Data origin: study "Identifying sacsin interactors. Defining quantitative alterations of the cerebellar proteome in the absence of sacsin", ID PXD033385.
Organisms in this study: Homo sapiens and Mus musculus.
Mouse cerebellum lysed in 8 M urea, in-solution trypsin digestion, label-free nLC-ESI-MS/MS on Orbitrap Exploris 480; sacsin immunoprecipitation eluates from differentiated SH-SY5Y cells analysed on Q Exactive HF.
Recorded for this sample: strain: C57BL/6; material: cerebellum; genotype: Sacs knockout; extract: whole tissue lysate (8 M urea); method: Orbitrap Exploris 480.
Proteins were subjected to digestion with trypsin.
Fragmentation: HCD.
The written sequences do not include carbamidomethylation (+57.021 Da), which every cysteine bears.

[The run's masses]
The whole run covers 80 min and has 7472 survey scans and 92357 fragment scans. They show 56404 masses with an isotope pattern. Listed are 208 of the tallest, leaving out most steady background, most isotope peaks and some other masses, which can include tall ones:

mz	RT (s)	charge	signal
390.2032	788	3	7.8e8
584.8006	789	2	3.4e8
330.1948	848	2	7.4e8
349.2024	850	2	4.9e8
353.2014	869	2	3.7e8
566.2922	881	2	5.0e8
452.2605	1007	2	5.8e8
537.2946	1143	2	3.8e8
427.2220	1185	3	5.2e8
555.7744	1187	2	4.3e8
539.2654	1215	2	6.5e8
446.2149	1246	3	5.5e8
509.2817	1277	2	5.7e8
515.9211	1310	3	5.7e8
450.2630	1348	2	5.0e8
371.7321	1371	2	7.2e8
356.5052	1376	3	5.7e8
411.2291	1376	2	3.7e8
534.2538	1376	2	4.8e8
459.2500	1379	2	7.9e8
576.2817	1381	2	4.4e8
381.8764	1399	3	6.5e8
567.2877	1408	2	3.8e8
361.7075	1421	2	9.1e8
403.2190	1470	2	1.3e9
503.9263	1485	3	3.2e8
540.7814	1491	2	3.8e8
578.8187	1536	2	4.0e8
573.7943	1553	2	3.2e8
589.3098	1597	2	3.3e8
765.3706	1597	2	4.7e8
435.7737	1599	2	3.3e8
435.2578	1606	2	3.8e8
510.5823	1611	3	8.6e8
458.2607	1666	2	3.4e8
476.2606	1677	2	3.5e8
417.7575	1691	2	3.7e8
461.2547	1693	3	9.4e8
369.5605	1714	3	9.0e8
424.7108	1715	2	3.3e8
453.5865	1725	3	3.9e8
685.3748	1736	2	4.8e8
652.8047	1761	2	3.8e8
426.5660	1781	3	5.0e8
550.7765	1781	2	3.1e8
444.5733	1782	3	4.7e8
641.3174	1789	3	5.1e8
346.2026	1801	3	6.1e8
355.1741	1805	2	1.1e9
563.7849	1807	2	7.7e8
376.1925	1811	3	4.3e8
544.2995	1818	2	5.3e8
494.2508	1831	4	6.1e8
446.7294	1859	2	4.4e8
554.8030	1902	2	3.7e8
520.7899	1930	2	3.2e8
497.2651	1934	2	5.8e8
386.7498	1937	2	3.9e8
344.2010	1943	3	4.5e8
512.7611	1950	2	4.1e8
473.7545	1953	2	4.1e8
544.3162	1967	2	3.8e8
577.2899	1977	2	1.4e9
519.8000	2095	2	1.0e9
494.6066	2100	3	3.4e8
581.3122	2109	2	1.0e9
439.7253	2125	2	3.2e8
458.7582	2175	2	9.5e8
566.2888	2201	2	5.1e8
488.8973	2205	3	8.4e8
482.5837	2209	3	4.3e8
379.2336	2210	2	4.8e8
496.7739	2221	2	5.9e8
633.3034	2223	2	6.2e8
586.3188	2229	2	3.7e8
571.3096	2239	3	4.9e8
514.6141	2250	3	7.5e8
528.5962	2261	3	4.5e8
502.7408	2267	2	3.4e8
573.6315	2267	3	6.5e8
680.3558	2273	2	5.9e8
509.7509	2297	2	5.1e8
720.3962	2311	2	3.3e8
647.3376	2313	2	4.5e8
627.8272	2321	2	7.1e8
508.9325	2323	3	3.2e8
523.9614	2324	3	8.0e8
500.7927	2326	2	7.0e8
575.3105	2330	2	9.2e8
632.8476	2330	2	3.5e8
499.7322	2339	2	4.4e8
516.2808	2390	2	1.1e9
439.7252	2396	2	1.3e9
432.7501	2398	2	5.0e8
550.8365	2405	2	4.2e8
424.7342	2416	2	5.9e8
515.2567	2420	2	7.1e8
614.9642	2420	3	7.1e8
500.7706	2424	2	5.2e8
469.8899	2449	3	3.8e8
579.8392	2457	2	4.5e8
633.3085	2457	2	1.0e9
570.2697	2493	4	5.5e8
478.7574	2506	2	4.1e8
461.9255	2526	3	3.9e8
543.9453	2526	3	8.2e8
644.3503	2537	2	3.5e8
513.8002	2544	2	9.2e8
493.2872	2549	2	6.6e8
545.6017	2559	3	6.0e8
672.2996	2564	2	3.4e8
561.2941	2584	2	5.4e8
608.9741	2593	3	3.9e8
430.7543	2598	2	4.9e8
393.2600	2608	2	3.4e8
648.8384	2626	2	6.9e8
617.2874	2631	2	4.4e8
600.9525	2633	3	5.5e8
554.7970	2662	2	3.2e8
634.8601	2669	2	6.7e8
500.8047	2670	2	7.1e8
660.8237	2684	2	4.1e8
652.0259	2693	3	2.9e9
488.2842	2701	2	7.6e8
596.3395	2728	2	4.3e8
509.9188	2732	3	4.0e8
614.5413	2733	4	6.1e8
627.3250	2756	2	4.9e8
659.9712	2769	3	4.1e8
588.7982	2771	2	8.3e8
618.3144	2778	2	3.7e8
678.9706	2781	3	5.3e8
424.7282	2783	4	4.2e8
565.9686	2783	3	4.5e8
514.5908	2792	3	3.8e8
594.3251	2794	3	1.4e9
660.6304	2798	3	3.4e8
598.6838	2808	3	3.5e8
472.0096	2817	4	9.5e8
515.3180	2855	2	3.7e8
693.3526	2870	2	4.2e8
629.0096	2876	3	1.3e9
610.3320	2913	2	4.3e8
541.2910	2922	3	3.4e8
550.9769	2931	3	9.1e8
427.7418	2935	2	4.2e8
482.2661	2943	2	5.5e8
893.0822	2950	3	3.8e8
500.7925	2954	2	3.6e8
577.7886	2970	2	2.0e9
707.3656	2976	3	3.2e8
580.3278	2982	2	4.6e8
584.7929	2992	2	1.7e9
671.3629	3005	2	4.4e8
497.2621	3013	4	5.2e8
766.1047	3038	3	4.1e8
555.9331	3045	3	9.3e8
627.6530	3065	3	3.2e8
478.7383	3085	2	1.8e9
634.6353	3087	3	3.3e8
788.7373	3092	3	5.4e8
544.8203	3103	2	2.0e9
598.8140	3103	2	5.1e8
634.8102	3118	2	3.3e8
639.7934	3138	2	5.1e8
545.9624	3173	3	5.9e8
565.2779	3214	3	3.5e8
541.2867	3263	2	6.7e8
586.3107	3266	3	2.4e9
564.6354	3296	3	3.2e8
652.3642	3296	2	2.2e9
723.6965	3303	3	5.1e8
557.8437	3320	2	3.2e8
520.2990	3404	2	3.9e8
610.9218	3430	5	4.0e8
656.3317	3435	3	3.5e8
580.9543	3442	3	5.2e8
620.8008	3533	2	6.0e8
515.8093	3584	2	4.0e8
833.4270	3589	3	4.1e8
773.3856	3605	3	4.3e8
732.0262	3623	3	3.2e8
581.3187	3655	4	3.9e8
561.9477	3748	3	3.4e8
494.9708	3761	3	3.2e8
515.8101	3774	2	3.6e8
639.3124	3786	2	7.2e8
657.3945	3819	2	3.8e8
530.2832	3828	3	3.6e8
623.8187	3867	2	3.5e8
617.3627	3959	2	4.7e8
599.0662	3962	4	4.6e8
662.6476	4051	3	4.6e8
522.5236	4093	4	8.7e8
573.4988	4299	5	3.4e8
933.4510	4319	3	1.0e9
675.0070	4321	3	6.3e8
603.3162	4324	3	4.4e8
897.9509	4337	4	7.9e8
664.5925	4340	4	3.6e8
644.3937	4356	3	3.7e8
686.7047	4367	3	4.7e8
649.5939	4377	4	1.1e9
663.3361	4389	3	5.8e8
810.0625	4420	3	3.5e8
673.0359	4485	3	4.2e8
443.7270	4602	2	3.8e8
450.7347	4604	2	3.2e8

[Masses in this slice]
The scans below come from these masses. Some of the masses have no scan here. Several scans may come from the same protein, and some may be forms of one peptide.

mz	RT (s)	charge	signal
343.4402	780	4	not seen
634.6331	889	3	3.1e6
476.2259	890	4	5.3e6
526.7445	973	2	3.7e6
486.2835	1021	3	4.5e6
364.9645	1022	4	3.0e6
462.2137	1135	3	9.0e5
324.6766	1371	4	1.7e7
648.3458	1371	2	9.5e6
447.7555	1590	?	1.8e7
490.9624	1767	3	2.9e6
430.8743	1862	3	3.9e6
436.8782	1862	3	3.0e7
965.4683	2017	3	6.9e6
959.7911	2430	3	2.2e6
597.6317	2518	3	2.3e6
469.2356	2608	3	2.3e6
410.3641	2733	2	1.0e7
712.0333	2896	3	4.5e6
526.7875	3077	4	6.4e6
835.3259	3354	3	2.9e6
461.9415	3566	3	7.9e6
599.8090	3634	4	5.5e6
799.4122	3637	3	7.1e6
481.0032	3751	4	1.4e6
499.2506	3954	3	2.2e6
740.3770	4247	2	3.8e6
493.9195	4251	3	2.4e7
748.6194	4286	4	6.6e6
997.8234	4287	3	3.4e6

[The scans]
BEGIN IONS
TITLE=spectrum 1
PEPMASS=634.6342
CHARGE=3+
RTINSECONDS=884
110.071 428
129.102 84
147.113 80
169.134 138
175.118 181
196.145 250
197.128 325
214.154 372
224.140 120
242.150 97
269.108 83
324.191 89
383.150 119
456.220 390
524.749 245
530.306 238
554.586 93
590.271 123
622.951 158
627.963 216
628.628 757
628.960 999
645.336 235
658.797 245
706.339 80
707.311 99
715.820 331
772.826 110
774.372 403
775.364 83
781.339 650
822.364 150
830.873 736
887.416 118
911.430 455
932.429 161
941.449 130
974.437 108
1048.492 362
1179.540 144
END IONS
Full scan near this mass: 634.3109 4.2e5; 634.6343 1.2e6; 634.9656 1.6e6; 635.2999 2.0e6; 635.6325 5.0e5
Interpreted peaks: y1 +R at 175.118, y4 +QQV at 530.306, y5 +D at 645.336, y6 +E at 774.372, y7 +H at 911.430, y7(2+) at 456.220, y8 +H at 1048.492, y8(2+) at 524.749, y9 +M at 1179.540, y9(2+) at 590.271, y10(2+) +H at 658.797, y11(2+) +N at 715.820, y12(2+) +M at 781.339, y13(2+) +V at 830.873, y14(2+) +L at 887.416, b2 +QL at 242.150, y11-NH3(2+) at 707.311, y12-NH3(2+) at 772.826, y13-NH3(2+) at 822.364, b2-H2O at 224.140, b3-NH3 at 324.191, b6-NH3 at 706.339, b8-NH3 at 974.437, a2 at 214.154, precursor-H2O(3+) at 628.628, precursor-NH3(3+) at 628.960, internal HM at 269.108, internal MNH at 383.150, imm(H) at 110.071
Peptide: QLVMNHMHHEDQQVR
ID confidence: almost certain, 99%
Alternatives: -
Protein: V-type proton ATPase subunit H (Atp6v1h, Q8BVE3)

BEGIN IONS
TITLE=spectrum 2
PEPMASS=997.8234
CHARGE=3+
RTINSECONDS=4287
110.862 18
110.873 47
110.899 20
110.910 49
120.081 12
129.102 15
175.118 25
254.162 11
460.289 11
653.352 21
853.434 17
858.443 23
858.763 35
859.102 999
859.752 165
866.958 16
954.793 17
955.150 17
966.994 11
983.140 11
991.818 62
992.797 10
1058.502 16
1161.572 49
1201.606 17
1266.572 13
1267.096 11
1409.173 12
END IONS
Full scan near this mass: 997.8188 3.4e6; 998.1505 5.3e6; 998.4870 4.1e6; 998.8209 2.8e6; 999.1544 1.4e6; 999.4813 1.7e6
Interpreted peaks: y1 +R at 175.118, y4 +TAL at 460.289, y11(2+) at 653.352, y15(2+) at 866.958, y17(2+) +AE at 966.994, y20(2+) +PYE at 1161.572, b18(2+) at 1058.502, b25(2+) at 1409.173, y15-NH3(2+) at 858.443, precursor-H2O(3+) at 991.818
Peptide: EATDPRPYEAENAIESWRTSVETALR
ID confidence: highly likely, 90%
Alternatives: -
Protein: F-actin-capping protein subunit alpha-2 (Capza2, P47754)

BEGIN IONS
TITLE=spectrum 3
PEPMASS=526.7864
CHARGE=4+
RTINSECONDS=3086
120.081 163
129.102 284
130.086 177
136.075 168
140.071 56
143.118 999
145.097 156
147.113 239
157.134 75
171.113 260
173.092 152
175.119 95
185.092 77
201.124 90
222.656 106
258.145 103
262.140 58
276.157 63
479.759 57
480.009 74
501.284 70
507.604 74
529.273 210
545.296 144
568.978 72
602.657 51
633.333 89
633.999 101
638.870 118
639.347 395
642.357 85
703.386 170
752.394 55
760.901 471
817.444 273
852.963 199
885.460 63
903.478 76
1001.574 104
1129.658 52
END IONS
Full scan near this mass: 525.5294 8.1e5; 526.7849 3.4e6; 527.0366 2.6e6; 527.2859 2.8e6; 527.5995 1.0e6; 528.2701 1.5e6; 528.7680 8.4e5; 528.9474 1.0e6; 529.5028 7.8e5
Interpreted peaks: y1 +K at 147.113, y2 +E at 276.157, y8 at 1001.574, y8(2+) at 501.284, y9 +K at 1129.658, y10(2+) +F at 638.870, y11(2+) +E at 703.386, y12(2+) +D at 760.901, y12(3+) at 507.604, y13(2+) +L at 817.444, y13(3+) at 545.296, y14(2+) +A at 852.963, y14(3+) at 568.978, y15(2+) +T at 903.478, y15(3+) at 602.657, b2 +AV at 171.113, y1-H2O at 129.102, y1-NH3 at 130.086, y2-H2O at 258.145, y7-NH3 at 885.460, y12-NH3(2+) at 752.394, a2 at 143.118, internal TA-CO at 145.097, internal TA at 173.092, imm(F) at 120.081
Peptide: AVQTALDEFKVERELVEK
ID confidence: almost certain, 99%
Alternatives: -
Protein: RB1-inducible coiled-coil protein 1 (Rb1cc1, Q9ESK9)

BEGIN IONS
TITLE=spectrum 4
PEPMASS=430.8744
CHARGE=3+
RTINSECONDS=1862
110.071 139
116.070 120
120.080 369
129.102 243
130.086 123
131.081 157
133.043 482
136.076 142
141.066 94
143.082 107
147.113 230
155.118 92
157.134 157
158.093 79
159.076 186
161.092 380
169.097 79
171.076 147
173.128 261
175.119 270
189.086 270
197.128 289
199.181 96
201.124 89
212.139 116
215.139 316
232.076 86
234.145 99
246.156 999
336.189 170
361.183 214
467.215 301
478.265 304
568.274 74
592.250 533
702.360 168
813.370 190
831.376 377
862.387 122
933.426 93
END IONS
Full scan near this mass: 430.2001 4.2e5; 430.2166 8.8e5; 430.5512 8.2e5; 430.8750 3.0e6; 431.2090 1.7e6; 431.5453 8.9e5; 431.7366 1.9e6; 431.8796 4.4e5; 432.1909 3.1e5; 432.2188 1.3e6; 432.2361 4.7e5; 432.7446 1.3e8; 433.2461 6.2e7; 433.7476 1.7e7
Interpreted peaks: no assignments
Peptide: unidentified

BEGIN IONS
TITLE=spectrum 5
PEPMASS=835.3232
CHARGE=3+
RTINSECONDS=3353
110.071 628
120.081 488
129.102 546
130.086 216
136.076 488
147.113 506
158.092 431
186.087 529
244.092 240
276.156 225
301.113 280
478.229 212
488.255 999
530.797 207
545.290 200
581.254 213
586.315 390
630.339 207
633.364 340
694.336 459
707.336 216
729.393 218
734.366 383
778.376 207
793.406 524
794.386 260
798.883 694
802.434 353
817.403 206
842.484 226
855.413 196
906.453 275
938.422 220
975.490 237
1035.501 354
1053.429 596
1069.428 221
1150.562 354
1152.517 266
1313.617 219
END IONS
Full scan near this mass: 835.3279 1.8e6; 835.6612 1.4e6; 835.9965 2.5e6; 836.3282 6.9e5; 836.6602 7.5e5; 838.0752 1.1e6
Interpreted peaks: y1 +K at 147.113, y2 +E at 276.156, y4 +AM at 478.229, y6 +TQ at 707.336, y7 +A at 778.376, y8 +C at 938.422, y9 +D at 1053.429, y10 +V at 1152.517, b2 +NA at 186.087, b3 +D at 301.113, y1-H2O at 129.102, y1-NH3 at 130.086, a2 at 158.092
Peptide: NADMSEDM[+15.9949]QQDAVDCATQAMEK
ID confidence: about even, 55%
Alternatives: NADM[+15.9949]SEDMQQDAVDCATQAMEK (less likely, 35%)
Localization is not certain.
Protein: Dynein light chain 2, cytoplasmic (Dynll2, Q9D0M5)

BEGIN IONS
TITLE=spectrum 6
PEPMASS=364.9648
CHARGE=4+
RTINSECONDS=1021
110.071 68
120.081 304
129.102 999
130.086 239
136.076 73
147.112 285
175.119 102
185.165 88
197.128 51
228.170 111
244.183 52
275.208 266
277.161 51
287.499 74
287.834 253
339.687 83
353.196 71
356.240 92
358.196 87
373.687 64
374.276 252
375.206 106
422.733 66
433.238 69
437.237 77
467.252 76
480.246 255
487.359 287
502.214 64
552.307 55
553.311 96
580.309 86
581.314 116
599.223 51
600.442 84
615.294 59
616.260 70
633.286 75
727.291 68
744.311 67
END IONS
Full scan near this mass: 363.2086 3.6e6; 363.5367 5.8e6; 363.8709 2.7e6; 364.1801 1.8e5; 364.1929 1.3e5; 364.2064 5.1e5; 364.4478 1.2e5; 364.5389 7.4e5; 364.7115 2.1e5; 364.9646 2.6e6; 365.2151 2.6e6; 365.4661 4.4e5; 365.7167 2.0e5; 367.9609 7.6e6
Interpreted peaks: y1 +K at 147.112, y2 +K at 275.208, y3 +V at 374.276, y4 +I at 487.359, y4(2+) at 244.183, y5 +L at 600.442, b5 at 615.294, y1-H2O at 129.102, y1-NH3 at 130.086, y6-NH3(2+) at 356.240, internal KEED at 502.214
Peptide: IKEEDNQLIVKK
ID confidence: almost certain, 99%
Alternatives: -
Protein: CD82 antigen (Cd82, P40237)

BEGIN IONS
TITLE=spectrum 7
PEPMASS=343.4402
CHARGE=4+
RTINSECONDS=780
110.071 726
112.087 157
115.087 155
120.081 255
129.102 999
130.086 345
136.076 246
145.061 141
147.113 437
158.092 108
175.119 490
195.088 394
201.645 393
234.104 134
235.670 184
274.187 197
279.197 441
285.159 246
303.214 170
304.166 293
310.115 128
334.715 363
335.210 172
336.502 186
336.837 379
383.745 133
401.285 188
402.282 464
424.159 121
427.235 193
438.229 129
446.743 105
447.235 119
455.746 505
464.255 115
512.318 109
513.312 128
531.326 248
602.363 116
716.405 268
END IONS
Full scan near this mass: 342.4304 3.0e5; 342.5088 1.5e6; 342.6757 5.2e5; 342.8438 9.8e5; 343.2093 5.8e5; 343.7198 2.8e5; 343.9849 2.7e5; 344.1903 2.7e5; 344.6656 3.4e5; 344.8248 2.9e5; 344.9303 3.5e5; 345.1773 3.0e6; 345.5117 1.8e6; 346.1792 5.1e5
Interpreted peaks: y1 +K at 147.113, y2 +R at 303.214, y3 +V at 402.282, y3(2+) at 201.645, y4 +E at 531.326, y5 +A at 602.363, y6 +N at 716.405, y1-H2O at 129.102, y1-NH3 at 130.086, y4-H2O at 513.312, imm(R-NH3) at 112.087
Peptide: ALGTNPTNAEVRK
ID confidence: almost certain, 99%
Alternatives: -
Protein: Myosin light chain 1/3, skeletal muscle isoform (MYL1, P05976, Homo sapiens)

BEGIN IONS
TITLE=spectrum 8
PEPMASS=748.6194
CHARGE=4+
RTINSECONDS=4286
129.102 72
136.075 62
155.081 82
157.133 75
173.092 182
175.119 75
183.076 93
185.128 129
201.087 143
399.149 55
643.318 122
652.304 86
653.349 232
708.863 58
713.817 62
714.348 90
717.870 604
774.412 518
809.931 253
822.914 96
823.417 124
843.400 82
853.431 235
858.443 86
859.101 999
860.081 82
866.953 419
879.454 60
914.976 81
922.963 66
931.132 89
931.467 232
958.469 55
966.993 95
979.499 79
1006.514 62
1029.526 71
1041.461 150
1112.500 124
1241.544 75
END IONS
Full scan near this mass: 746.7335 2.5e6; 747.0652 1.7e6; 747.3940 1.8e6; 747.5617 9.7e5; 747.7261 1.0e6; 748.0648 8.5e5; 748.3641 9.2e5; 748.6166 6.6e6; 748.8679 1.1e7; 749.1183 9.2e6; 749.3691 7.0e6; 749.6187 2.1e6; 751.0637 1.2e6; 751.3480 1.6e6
Same neutral mass as scan 2, in a different charge state and at about the same time. Shared peaks include that scan's y1, y11(2+), y15(2+) and y17(2+).
Interpreted peaks: y1 +R at 175.119, y11(2+) at 653.349, y12(2+) +E at 717.870, y13(2+) +I at 774.412, y14(2+) +A at 809.931, y15(2+) +N at 866.953, y16(2+) +E at 931.467, y17(2+) +A at 966.993, y22(3+) at 859.101, y24(3+) +TD at 931.132, b2 +EA at 201.087, y12-H2O(2+) at 708.863, y15-NH3(2+) at 858.443, y16-NH3(2+) at 922.963, b2-H2O at 183.076, b4-H2O at 399.149, b6-H2O at 652.304, b9-H2O at 1041.461, b10-H2O at 1112.500, b11-H2O at 1241.544, b13-H2O(2+) at 713.817, a2 at 173.092, internal AI-CO at 157.133, internal AI at 185.128, internal PRPYE at 643.318, imm(Y) at 136.075
Peptide: EATDPRPYEAENAIESWRTSVETALR
ID confidence: highly likely, 90%
Alternatives: -
Protein: F-actin-capping protein subunit alpha-2 (Capza2, P47754)

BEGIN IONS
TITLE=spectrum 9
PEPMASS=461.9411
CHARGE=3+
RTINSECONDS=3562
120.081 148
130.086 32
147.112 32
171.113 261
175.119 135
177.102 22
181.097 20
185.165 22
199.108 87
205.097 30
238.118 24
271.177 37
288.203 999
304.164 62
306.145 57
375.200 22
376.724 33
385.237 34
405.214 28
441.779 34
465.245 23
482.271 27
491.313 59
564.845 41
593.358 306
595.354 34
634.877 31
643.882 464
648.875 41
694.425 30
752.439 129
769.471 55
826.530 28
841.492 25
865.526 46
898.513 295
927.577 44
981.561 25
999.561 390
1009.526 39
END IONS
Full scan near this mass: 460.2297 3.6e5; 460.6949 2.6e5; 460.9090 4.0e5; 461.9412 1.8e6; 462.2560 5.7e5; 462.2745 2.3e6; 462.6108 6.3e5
Interpreted peaks: y1 +R at 175.119, y2 +I at 288.203, y6 at 769.471, y6(2+) at 385.237, y7(2+) +L at 441.779, y8(2+) +V at 491.313, y9(2+) +F at 564.845, y10(2+) +G at 593.358, y11(2+) +T at 643.882, b2 +PT at 199.108, y2-NH3 at 271.177, y6-NH3 at 752.439, y6-NH3(2+) at 376.724, y7-NH3 at 865.526, y11-H2O(2+) at 634.877, b2-H2O at 181.097, b3-H2O at 238.118, a2 at 171.113, internal GF-CO at 177.102, internal GF at 205.097, internal GFV at 304.164, internal TGF at 306.145, internal TGFV at 405.214, internal PIRD at 482.271, internal PIRDI at 595.354, imm(F) at 120.081
Peptide: PTGFVLPIRDIR
ID confidence: almost certain, 99%
Alternatives: -
Protein: C-1-tetrahydrofolate synthase, cytoplasmic (Mthfd1, Q922D8)

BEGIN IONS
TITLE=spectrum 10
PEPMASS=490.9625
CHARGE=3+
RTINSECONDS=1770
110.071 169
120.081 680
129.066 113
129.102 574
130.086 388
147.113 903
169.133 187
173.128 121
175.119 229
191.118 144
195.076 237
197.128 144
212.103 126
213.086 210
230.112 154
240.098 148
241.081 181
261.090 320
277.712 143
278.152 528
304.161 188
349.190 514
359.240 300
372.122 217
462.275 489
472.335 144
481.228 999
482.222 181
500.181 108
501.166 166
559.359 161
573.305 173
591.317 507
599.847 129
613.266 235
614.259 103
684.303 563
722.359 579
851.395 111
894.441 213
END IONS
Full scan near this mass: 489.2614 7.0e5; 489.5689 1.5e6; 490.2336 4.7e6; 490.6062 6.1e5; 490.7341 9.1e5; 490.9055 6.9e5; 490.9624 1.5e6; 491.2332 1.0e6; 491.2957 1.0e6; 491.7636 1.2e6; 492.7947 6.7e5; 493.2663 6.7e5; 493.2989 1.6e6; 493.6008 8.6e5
Interpreted peaks: no assignments
Peptide: none found
Some peaks fit a peptide that may have been co-isolated: QEMELAMK (2+, m/z 490.23): y1 at 147.113, y2 at 278.152, y3 at 349.190, y4 at 462.275, y5 at 591.317, y6 at 722.359, y7 at 851.395

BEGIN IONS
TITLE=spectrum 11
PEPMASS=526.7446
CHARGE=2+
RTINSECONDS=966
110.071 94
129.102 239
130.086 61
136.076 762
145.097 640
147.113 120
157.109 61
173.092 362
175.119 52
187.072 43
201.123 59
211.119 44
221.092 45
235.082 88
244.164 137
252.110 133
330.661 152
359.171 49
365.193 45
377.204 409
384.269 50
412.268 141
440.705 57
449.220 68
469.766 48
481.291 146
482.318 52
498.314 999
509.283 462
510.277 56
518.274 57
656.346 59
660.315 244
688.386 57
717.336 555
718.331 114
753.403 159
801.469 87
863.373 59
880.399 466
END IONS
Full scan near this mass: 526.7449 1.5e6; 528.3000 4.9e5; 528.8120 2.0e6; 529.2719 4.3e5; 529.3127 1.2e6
Interpreted peaks: y1 +K at 147.113, y4 +GMN at 449.220, y6 +PN at 660.315, y6(2+) at 330.661, y7 +G at 717.336, y7(2+) at 359.171, y8 +Y at 880.399, y8(2+) at 440.705, b2 +TA at 173.092, y1-H2O at 129.102, y1-NH3 at 130.086, y8-NH3 at 863.373, a2 at 145.097, internal YG at 221.092, imm(Y) at 136.076
Peptide: TAYGPNGMNK
ID confidence: almost certain, 99%
Alternatives: -
Protein: T-complex protein 1 subunit theta (Cct8, P42932)

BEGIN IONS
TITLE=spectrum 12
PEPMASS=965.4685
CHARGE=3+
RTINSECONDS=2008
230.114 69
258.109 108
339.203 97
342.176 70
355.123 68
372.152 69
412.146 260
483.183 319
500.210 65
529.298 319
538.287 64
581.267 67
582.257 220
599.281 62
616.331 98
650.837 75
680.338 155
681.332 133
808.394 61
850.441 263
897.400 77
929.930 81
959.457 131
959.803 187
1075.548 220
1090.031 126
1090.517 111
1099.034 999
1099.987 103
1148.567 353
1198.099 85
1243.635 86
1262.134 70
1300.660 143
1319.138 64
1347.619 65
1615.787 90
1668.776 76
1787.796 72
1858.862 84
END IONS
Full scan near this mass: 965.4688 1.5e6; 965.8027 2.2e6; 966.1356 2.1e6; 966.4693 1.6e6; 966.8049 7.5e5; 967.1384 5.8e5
Interpreted peaks: y5 at 529.298, y6 +S at 616.331, y8 +PH at 850.441, y10 +PQ at 1075.548, y10(2+) at 538.287, y12 +PA at 1243.635, y13 +G at 1300.660, y13(2+) at 650.837, y16 +GEE at 1615.787, y16(2+) at 808.394, y18 +GD at 1787.796, y19 +A at 1858.862, y19(2+) at 929.930, y22(2+) +PLQ at 1099.034, y23(2+) +V at 1148.567, y24(2+) +V at 1198.099, y26(2+) +GA at 1262.134, y27(2+) +N at 1319.138, b2 +QE at 258.109, b3 +N at 372.152, b5 +GA at 500.210, b6 +V at 599.281, y22-H2O(2+) at 1090.031, y22-NH3(2+) at 1090.517, b3-NH3 at 355.123, b4-NH3 at 412.146, b5-NH3 at 483.183, b6-H2O at 581.267, b6-NH3 at 582.257, b7-H2O at 680.338, b7-NH3 at 681.332, a2 at 230.114, precursor-H2O(3+) at 959.457, precursor-NH3(3+) at 959.803, internal PLQ at 339.203, internal NGAV at 342.176
Peptide: QENGAVVPLQAGDGEEGPAPQPHSPPSTK
ID confidence: almost certain, 99%
Alternatives: -
Protein: Proline-rich transmembrane protein 2 (Prrt2, E9PUL5)

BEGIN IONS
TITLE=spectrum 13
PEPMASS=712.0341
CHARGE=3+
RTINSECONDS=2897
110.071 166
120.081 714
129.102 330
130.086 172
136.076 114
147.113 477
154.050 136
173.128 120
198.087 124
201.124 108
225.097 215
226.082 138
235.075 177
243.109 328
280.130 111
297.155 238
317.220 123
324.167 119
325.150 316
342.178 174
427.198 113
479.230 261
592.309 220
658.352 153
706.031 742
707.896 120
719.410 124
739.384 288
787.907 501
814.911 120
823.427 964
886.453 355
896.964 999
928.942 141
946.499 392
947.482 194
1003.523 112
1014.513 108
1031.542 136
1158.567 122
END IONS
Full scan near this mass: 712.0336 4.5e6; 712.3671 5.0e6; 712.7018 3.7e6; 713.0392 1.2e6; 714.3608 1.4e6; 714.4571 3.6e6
Interpreted peaks: y1 +K at 147.113, y3 +GI at 317.220, y7 at 719.410, y10 +PSQ at 1031.542, y12(2+) +RQ at 658.352, y13(2+) +V at 707.896, y14(2+) +C at 787.907, y15(2+) +A at 823.427, y16(2+) +F at 896.964, y17(2+) +V at 946.499, y18(2+) +N at 1003.523, b2 +QN at 243.109, b3 +V at 342.178, y1-H2O at 129.102, y1-NH3 at 130.086, y10-NH3 at 1014.513, y15-NH3(2+) at 814.911, b2-H2O at 225.097, b2-NH3 at 226.082, b3-H2O at 324.167, b3-NH3 at 325.150, b17-H2O(2+) at 928.942, precursor-H2O(3+) at 706.031, imm(F) at 120.081
Peptide: QNVFACVRQPSQGPTFGIK
ID confidence: almost certain, 99%
Alternatives: -
Protein: C-1-tetrahydrofolate synthase, cytoplasmic (Mthfd1, Q922D8)

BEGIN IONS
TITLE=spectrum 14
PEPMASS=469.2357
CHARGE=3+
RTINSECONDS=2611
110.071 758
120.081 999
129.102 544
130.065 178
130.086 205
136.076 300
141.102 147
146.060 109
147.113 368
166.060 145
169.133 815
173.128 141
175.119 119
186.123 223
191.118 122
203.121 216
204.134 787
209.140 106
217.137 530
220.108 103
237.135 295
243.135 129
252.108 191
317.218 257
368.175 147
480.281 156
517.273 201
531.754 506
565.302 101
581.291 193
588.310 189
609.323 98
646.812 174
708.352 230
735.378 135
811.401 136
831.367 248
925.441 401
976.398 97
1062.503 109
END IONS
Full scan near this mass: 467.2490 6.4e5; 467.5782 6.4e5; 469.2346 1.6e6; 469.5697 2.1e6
Interpreted peaks: y1 +K at 147.113, y2 +G at 204.134, y3 +L at 317.218, y4 +Y at 480.281, y5 +E at 609.323, y6 +W[+15.9949] at 811.401, y7 +N at 925.441, y8 +H at 1062.503, y8(2+) at 531.754, y9(2+) +V at 581.291, y10(2+) +M at 646.812, y1-H2O at 129.102, y1-NH3 at 130.086, y2-H2O at 186.123, a2 at 217.137, internal VH-CO at 209.140, internal VH at 237.135, internal HN at 252.108, internal MVH at 368.175, imm(H) at 110.071, imm(Y) at 136.076
Peptide: LMVHNW[+15.9949]EYLGK
ID confidence: highly likely, 90%
Alternatives: -
Protein: V-type proton ATPase subunit H (Atp6v1h, Q8BVE3)

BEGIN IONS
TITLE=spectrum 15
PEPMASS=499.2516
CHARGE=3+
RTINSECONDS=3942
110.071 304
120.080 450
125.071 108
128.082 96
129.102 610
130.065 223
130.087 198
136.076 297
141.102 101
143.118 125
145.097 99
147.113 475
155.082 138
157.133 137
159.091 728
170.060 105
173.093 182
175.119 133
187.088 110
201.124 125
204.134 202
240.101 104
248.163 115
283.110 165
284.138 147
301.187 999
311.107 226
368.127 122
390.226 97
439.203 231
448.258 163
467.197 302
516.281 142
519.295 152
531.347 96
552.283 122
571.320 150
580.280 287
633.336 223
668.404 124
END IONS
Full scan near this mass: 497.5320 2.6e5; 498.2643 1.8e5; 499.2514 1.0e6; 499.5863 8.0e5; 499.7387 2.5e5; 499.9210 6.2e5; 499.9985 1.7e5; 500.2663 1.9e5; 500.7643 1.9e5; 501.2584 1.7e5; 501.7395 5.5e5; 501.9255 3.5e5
Interpreted peaks: y1 +K at 147.113, y2 +G at 204.134, y3 +P at 301.187, y4 +F at 448.258, y5 +A at 519.295, y6 +N at 633.336, b2 +M[+15.9949]Y at 311.107, b3 +G at 368.127, b4 +V at 467.197, b5 +L at 580.280, y1-H2O at 129.102, y1-NH3 at 130.087, b5-CH4SO at 516.281, a2 at 283.110, a4 at 439.203, a5 at 552.283, internal PG at 155.082, internal PW at 284.138, imm(F) at 120.080, imm(Y) at 136.076, imm(W) at 159.091
Peptide: M[+15.9949]YGVLPWNAFPGK
ID confidence: almost certain, 99%
Alternatives: -
Protein: Myelin proteolipid protein (Plp1, P60202)

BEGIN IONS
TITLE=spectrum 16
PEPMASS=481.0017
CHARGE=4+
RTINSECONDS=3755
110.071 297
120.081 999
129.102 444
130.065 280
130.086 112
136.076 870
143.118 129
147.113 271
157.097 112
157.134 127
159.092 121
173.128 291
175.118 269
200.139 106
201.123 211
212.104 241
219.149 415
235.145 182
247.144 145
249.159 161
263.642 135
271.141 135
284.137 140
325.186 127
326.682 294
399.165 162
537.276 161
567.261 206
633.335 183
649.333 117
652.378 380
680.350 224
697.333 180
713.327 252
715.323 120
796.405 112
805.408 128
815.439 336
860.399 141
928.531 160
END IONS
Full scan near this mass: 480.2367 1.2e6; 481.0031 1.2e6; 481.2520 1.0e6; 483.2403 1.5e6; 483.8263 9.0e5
Interpreted peaks: y1 +K at 147.113, y6 at 652.378, y7 +Y at 815.439, y8 +L at 928.531, b2 +VG at 157.097, b3 +N at 271.141, y1-NH3 at 130.086, a2 at 129.102, internal PNI at 325.186, internal PWD at 399.165, imm(H) at 110.071, imm(Y) at 136.076, imm(W) at 159.092
Peptide: VGNPWDPNILYGPLHTK
ID confidence: highly likely, 90%
Alternatives: -
Protein: Alpha-aminoadipic semialdehyde dehydrogenase (Aldh7a1, Q9DBF1)

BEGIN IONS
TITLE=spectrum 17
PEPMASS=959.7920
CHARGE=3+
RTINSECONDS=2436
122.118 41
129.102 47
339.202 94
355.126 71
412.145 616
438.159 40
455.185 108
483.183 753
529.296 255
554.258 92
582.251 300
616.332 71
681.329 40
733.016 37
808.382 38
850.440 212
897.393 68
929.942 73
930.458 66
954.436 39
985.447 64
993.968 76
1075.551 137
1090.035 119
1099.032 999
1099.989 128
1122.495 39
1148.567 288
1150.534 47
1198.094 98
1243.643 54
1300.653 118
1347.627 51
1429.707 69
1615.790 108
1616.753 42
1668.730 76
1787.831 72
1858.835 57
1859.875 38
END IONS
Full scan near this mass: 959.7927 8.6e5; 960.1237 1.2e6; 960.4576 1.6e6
Compared with scan 12, this peptide measures about 17.03 Da lighter. Recurring here: scan 12's y16, y16(2+), y18, y19, y19(2+), y22(2+), y23(2+) and y24(2+). Moved by the same mass: scan 12's b3 to 355.126, b5 to 483.183, b6 to 582.251.
Interpreted peaks: y5 at 529.296, y6 +S at 616.332, y8 +PH at 850.440, y10 +PQ at 1075.551, y12 +PA at 1243.643, y13 +G at 1300.653, y14 +E at 1429.707, y16 +GE at 1615.790, y16(2+) at 808.382, y18 +GD at 1787.831, y19 +A at 1858.835, y19(2+) at 929.942, y20(2+) +Q at 993.968, y22(2+) +PL at 1099.032, y23(2+) +V at 1148.567, y24(2+) +V at 1198.094, b3 +[-17.0265]-QEN at 355.126, b4 +G at 412.145, b5 +A at 483.183, b6 +V at 582.251, b7 +V at 681.329, y1-H2O at 129.102, y20-NH3(2+) at 985.447, y22-H2O(2+) at 1090.035, a5 at 455.185, a6 at 554.258, internal PLQ at 339.202
Peptide: [-17.0265]-QENGAVVPLQAGDGEEGPAPQPHSPPSTK
ID confidence: almost certain, 99%
Alternatives: -
Protein: Proline-rich transmembrane protein 2 (Prrt2, E9PUL5)

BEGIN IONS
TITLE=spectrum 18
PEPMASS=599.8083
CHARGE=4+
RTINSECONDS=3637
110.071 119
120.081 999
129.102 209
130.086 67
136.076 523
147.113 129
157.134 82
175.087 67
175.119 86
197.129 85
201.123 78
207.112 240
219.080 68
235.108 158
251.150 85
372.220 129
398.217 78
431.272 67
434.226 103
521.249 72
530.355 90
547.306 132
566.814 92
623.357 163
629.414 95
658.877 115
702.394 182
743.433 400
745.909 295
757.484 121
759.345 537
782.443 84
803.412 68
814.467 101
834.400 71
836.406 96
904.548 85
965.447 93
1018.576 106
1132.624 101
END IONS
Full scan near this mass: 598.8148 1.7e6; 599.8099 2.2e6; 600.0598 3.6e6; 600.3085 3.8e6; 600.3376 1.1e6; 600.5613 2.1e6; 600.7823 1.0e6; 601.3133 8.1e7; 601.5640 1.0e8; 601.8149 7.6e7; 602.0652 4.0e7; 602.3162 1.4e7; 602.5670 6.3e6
Interpreted peaks: y1 +K at 147.113, y3 +QR at 431.272, y5 +VV at 629.414, y7 +FQ at 904.548, y8 +N at 1018.576, y9 +N at 1132.624, y9(2+) at 566.814, y10(2+) +L at 623.357, y11(2+) +A at 658.877, y12(2+) +S at 702.394, y13(2+) +S at 745.909, b6 at 759.345, y1-H2O at 129.102, y1-NH3 at 130.086, internal FS-CO at 207.112, internal FS at 235.108, imm(F) at 120.081
Peptide: ERLMNDFSSALNNFQVVQRK
ID confidence: almost certain, 99%
Alternatives: -
Protein: Syntaxin-12 (Stx12, Q9ER00)

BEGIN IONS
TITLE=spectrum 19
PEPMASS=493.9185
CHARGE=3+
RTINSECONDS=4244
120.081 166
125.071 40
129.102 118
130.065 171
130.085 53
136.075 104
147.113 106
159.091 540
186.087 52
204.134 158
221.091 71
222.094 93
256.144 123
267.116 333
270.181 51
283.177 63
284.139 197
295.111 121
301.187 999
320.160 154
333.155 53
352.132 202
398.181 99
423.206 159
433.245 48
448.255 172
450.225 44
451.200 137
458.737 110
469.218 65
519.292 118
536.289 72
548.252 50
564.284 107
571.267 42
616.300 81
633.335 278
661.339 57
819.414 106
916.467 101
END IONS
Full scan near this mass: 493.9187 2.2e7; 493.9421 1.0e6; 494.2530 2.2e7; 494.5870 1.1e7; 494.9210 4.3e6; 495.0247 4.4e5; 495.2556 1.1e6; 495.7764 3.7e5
Compared with scan 15, this peptide measures about 16.00 Da lighter. Shared peaks include that scan's y1, y2, y3, y4, y5 and y6. Shifted by that mass: scan 15's b2 to 295.111, b3 to 352.132, b4 to 451.200, b5 to 564.284.
Interpreted peaks: y1 +K at 147.113, y2 +G at 204.134, y3 +P at 301.187, y4 +F at 448.255, y5 +A at 519.292, y6 +N at 633.335, y7 +W at 819.414, y8 +P at 916.467, y8(2+) at 458.737, b2 +MY at 295.111, b3 +G at 352.132, b4 +V at 451.200, b5 +L at 564.284, b6 +P at 661.339, y1-H2O at 129.102, y1-NH3 at 130.085, y3-H2O at 283.177, y8-NH3(2+) at 450.225, a2 at 267.116, a4 at 423.206, a5 at 536.289, internal NA at 186.087, internal YG at 221.091, internal PW-CO at 256.144, internal GVL at 270.181, internal PW at 284.139, internal YGV at 320.160, internal NAF at 333.155, internal PWN at 398.181, internal YGVL at 433.245, internal PWNA at 469.218, imm(F) at 120.081, imm(Y) at 136.075, imm(W) at 159.091
Peptide: MYGVLPWNAFPGK
ID confidence: almost certain, 99%
Alternatives: -
Protein: Myelin proteolipid protein (Plp1, P60202)

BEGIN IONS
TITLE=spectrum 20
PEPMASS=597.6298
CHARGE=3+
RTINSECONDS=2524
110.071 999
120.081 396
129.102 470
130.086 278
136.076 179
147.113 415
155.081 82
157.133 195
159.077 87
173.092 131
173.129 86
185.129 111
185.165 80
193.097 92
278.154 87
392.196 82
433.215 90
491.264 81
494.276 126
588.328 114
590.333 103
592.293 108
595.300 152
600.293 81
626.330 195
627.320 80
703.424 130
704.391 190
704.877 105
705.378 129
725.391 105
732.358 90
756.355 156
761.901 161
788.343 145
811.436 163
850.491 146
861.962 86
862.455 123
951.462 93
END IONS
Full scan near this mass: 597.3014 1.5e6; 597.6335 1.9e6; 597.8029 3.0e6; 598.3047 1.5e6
Interpreted peaks: y1 +K at 147.113, y2 +M at 278.154, y3 +N at 392.196, y4 +V at 491.264, y5 +V at 590.333, y6 +L at 703.424, y7 +F at 850.491, y8(2+) +H at 494.276, y1-H2O at 129.102, y1-NH3 at 130.086, imm(H) at 110.071, imm(F) at 120.081, imm(Y) at 136.076
Peptide: YREW[+31.9898]HHFLVVNMK
ID confidence: more likely than not, 80%
Alternatives: -
Protein: Phosphatidylethanolamine-binding protein 1 (PEBP1, P30086, Homo sapiens) (or a close relative), if the peptide is right

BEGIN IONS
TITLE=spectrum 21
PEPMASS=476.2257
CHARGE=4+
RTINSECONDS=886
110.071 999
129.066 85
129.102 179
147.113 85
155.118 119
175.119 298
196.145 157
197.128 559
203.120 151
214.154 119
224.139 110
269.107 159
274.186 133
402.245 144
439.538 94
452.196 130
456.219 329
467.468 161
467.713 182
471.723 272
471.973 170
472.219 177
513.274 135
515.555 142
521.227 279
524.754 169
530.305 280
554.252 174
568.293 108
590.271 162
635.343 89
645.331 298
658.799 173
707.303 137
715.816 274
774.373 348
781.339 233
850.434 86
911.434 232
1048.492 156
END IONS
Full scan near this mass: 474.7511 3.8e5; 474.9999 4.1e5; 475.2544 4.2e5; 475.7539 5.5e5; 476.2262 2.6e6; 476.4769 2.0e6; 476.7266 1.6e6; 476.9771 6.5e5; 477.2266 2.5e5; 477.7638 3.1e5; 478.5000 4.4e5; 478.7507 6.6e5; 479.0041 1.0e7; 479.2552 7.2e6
The same neutral mass as scan 1, at another charge and at about the same time. The peaks in common include scan 1's y7, y7(2+), y8, y8(2+), y9(2+), y10(2+), y11(2+) and y12(2+).
Interpreted peaks: y1 +R at 175.119, y2 +V at 274.186, y3 +Q at 402.245, y4 +Q at 530.305, y5 +D at 645.331, y6 +E at 774.373, y7 +H at 911.434, y7(2+) at 456.219, y8 +H at 1048.492, y8(2+) at 524.754, y9(2+) +M at 590.271, y10(2+) +H at 658.799, y10(3+) at 439.538, y11(2+) +N at 715.816, y12(2+) +M at 781.339, y12(3+) at 521.227, y13(3+) +V at 554.252, y4-NH3 at 513.274, y11-NH3(2+) at 707.303, b2-H2O at 224.139, b5-H2O at 568.293, a2 at 214.154, precursor-H2O(4+) at 471.723, precursor-NH3(4+) at 471.973, internal HM at 269.107, imm(H) at 110.071, precursor-NH3(4+) 13C at 472.219
Peptide: QLVMNHMHHEDQQVR
ID confidence: almost certain, 99%
Alternatives: -
Protein: V-type proton ATPase subunit H (Atp6v1h, Q8BVE3)

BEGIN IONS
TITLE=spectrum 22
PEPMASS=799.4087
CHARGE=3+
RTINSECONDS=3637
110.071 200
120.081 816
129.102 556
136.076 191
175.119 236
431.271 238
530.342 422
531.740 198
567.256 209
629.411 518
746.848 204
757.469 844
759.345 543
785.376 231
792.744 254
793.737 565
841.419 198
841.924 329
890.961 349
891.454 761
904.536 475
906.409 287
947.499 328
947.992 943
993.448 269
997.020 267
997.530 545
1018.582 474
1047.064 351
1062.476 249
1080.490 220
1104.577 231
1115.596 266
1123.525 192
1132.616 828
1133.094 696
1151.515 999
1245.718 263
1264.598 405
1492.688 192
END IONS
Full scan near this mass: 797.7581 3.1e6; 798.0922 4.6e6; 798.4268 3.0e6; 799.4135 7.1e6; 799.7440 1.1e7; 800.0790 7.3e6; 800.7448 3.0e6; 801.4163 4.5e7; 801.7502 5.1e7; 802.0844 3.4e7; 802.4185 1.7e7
Same neutral mass as scan 18, in a different charge state and at about the same time. The peaks in common include scan 18's b6, y3, y5, y7, y8 and y9.
Interpreted peaks: y3 +QRK at 431.271, y4 +V at 530.342, y5 +V at 629.411, y6 +Q at 757.469, y7 +F at 904.536, y8 +N at 1018.582, y9 +N at 1132.616, y10 +L at 1245.718, b6 at 759.345, b7 +F at 906.409, b8 +S at 993.448, b9 +S at 1080.490, b10 +A at 1151.515, b11 +L at 1264.598, b13 +NN at 1492.688, b13(2+) at 746.848, y1-H2O at 129.102, y9-NH3 at 1115.596, b9-H2O at 1062.476, b9-H2O(2+) at 531.740, b10-H2O(2+) at 567.256, a10 at 1123.525, precursor-NH3(3+) at 793.737, imm(F) at 120.081
Peptide: ERLMNDFSSALNNFQVVQRK
ID confidence: almost certain, 99%
Alternatives: -
Protein: Syntaxin-12 (Stx12, Q9ER00)

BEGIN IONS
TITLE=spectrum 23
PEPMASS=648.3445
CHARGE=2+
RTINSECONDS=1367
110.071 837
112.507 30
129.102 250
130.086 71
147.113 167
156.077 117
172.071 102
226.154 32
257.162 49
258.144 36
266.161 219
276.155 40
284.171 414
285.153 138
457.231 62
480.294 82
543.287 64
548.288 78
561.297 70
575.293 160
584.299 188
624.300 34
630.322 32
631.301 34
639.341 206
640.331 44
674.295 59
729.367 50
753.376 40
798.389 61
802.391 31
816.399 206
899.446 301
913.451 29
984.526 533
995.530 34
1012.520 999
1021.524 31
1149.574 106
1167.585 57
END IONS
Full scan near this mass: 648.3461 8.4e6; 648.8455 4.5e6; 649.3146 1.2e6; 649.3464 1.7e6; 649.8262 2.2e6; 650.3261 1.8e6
Interpreted peaks: y1 +K at 147.113, y2 +H at 284.171, y4 +PV at 480.294, y8 at 995.530, b5 at 543.287, b6 +W at 729.367, b7 +S at 816.399, b8 +P at 913.451, b8(2+) at 457.231, b9 +V at 1012.520, b10 +H at 1149.574, b10(2+) at 575.293, y1-H2O at 129.102, y1-NH3 at 130.086, y2-H2O at 266.161, b7-H2O at 798.389, a9 at 984.526, precursor-H2O(2+) at 639.341, imm(H) at 110.071
Peptide: SGRLEWSPVHK
ID confidence: almost certain, 99%
Alternatives: -
Protein: V-type proton ATPase subunit H (Atp6v1h, Q8BVE3)

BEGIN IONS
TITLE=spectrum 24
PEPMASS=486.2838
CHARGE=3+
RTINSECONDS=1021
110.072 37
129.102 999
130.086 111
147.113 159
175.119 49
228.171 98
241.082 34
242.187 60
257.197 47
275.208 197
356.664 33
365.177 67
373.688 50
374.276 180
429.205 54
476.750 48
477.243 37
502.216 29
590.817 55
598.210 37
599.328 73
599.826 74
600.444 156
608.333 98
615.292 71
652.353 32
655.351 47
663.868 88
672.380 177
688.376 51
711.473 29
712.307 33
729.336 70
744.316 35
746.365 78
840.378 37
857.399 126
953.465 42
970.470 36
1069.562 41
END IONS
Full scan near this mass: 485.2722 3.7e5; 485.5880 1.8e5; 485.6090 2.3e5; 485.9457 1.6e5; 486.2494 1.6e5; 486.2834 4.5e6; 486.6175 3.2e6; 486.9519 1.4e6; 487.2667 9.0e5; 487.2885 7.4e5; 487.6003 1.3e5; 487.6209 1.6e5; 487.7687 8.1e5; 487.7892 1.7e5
The same neutral mass as scan 6, at another charge and at about the same time. Recurring here: that scan's b5, y1, y2, y3 and y5.
Interpreted peaks: y1 +K at 147.113, y2 +K at 275.208, y3 +V at 374.276, y5 +LI at 600.444, y10(2+) at 608.333, y11(2+) +K at 672.380, b2 +IK at 242.187, b5 +EED at 615.292, b6 +N at 729.336, b6(2+) at 365.177, b7 +Q at 857.399, b7(2+) at 429.205, y1-H2O at 129.102, y1-NH3 at 130.086, y2-H2O at 257.197, y6-NH3 at 711.473, y10-H2O(2+) at 599.328, y11-NH3(2+) at 663.868, b6-NH3 at 712.307, b6-NH3(2+) at 356.664, b7-NH3 at 840.378, b8-NH3 at 953.465, internal VK at 228.171, internal KEED at 502.216, y10-H2O(2+) 13C at 599.826
Peptide: IKEEDNQLIVKK
ID confidence: almost certain, 99%
Alternatives: -
Protein: CD82 antigen (Cd82, P40237)

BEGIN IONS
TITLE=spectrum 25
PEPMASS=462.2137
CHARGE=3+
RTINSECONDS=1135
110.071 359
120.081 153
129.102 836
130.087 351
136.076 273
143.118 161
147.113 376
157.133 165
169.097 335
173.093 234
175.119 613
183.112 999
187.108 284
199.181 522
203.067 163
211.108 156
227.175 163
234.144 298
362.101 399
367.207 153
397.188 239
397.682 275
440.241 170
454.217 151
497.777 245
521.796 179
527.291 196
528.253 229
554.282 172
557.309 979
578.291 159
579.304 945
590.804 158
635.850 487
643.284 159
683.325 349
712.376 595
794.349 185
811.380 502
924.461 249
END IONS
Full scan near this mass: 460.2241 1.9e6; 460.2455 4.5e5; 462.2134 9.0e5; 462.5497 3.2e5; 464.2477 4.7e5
Interpreted peaks: y1 +R at 175.119, y3 +HQ at 440.241, y4 +N at 554.282, y5 +E at 683.325, y6 +Q at 811.380, y7 +L at 924.461, y8(2+) +M at 528.253, y10(2+) +DD at 643.284, y6-NH3 at 794.349, y6-H2O(2+) at 397.188, y6-NH3(2+) at 397.682, y7-NH3(2+) at 454.217, a2 at 187.108, internal DDM at 362.101, imm(H) at 110.071
Peptide: VDDMLQENHQR
ID confidence: almost certain, 99%
Alternatives: -
Protein: V-type proton ATPase subunit H (Atp6v1h, Q8BVE3)

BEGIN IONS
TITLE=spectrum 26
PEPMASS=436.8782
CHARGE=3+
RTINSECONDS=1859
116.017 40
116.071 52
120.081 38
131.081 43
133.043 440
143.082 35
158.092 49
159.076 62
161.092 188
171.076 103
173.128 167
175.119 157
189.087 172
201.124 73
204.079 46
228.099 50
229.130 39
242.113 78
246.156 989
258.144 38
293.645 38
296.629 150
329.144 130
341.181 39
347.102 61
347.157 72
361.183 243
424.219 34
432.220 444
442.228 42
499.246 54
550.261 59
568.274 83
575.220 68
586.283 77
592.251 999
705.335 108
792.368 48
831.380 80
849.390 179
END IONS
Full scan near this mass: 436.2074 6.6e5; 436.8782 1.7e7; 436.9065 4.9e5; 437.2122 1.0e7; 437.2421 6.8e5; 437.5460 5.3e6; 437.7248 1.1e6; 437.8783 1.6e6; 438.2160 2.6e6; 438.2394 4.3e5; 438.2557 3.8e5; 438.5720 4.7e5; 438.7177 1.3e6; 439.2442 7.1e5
Interpreted peaks: y1 +R at 175.119, y2 +A at 246.156, y3 +D at 361.183, y4 +A at 432.220, y5 +C at 592.251, y5(2+) at 296.629, y6 +L at 705.335, y7 +S at 792.368, y8 +G at 849.390, b2 +TS at 189.087, b4 +AS at 347.157, y1-NH3 at 158.092, y2-NH3 at 229.130, y5-NH3 at 575.220, y8-H2O at 831.380, b2-H2O at 171.076, b3-H2O at 242.113, b4-H2O at 329.144, b5-H2O at 442.228, b6-H2O at 499.246, b7-H2O at 586.283, a2 at 161.092, internal SA-CO at 131.081, internal SA at 159.076, internal SI-CO at 173.128, internal SI at 201.124, internal SIG at 258.144, internal CAD at 347.102, imm(C(cam)) at 133.043
Peptide: TSASIGSLCADAR
ID confidence: almost certain, 99%
Alternatives: -
Protein: Myelin proteolipid protein (Plp1, P60202)

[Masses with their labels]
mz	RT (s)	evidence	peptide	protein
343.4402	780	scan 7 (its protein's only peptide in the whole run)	ALGTNPTNAEVRK	MYL1 (rests on one peptide)
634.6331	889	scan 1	QLVMNHMHHEDQQVR	Atp6v1h
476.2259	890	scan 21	QLVMNHMHHEDQQVR	Atp6v1h
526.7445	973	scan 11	TAYGPNGMNK	Cct8
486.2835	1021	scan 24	IKEEDNQLIVKK	Cd82
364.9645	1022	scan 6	IKEEDNQLIVKK	Cd82
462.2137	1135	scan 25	VDDMLQENHQR	Atp6v1h
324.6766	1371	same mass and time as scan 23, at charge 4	SGRLEWSPVHK	Atp6v1h
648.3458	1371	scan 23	SGRLEWSPVHK	Atp6v1h
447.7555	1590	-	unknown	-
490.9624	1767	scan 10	unknown	-
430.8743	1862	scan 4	unknown	-
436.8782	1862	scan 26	TSASIGSLCADAR	Plp1
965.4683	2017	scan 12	QENGAVVPLQAGDGEEGPAPQPHSPPSTK	Prrt2
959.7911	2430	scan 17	[-17.0265]-QENGAVVPLQAGDGEEGPAPQPHSPPSTK	Prrt2
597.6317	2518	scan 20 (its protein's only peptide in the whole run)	YREW[+31.9898]HHFLVVNMK (uncertain)	PEBP1 (or a close relative), if the peptide is right (rests on one peptide)
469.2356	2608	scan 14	LMVHNW[+15.9949]EYLGK	Atp6v1h
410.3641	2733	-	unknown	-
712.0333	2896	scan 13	QNVFACVRQPSQGPTFGIK	Mthfd1
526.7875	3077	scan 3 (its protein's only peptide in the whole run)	AVQTALDEFKVERELVEK	Rb1cc1 (rests on one peptide)
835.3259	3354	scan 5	NADMSEDM[+15.9949]QQDAVDCATQAMEK (site uncertain)	Dynll2
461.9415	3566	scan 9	PTGFVLPIRDIR	Mthfd1
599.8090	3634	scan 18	ERLMNDFSSALNNFQVVQRK	Stx12
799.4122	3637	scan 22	ERLMNDFSSALNNFQVVQRK	Stx12
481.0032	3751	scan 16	VGNPWDPNILYGPLHTK	Aldh7a1
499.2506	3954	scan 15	M[+15.9949]YGVLPWNAFPGK	Plp1
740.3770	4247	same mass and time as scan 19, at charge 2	MYGVLPWNAFPGK	Plp1
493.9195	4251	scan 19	MYGVLPWNAFPGK	Plp1
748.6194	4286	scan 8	EATDPRPYEAENAIESWRTSVETALR	Capza2
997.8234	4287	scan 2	EATDPRPYEAENAIESWRTSVETALR	Capza2

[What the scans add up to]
- Scans 1, 14, 21, 23 and 25: 4 peptides of V-type proton ATPase subunit H (Atp6v1h, Q8BVE3). These scans cover residues 97-107, 361-371, 435-449 and 459-469 of its 483 residues.
- Scans 9 and 13: 2 peptides of C-1-tetrahydrofolate synthase, cytoplasmic (Mthfd1, Q922D8). These scans cover residues 403-421 and 881-892 of its 935 residues.
- Scans 15, 19 and 26: 2 peptides of Myelin proteolipid protein (Plp1, P60202). These scans cover residues 193-218 of its 277 residues.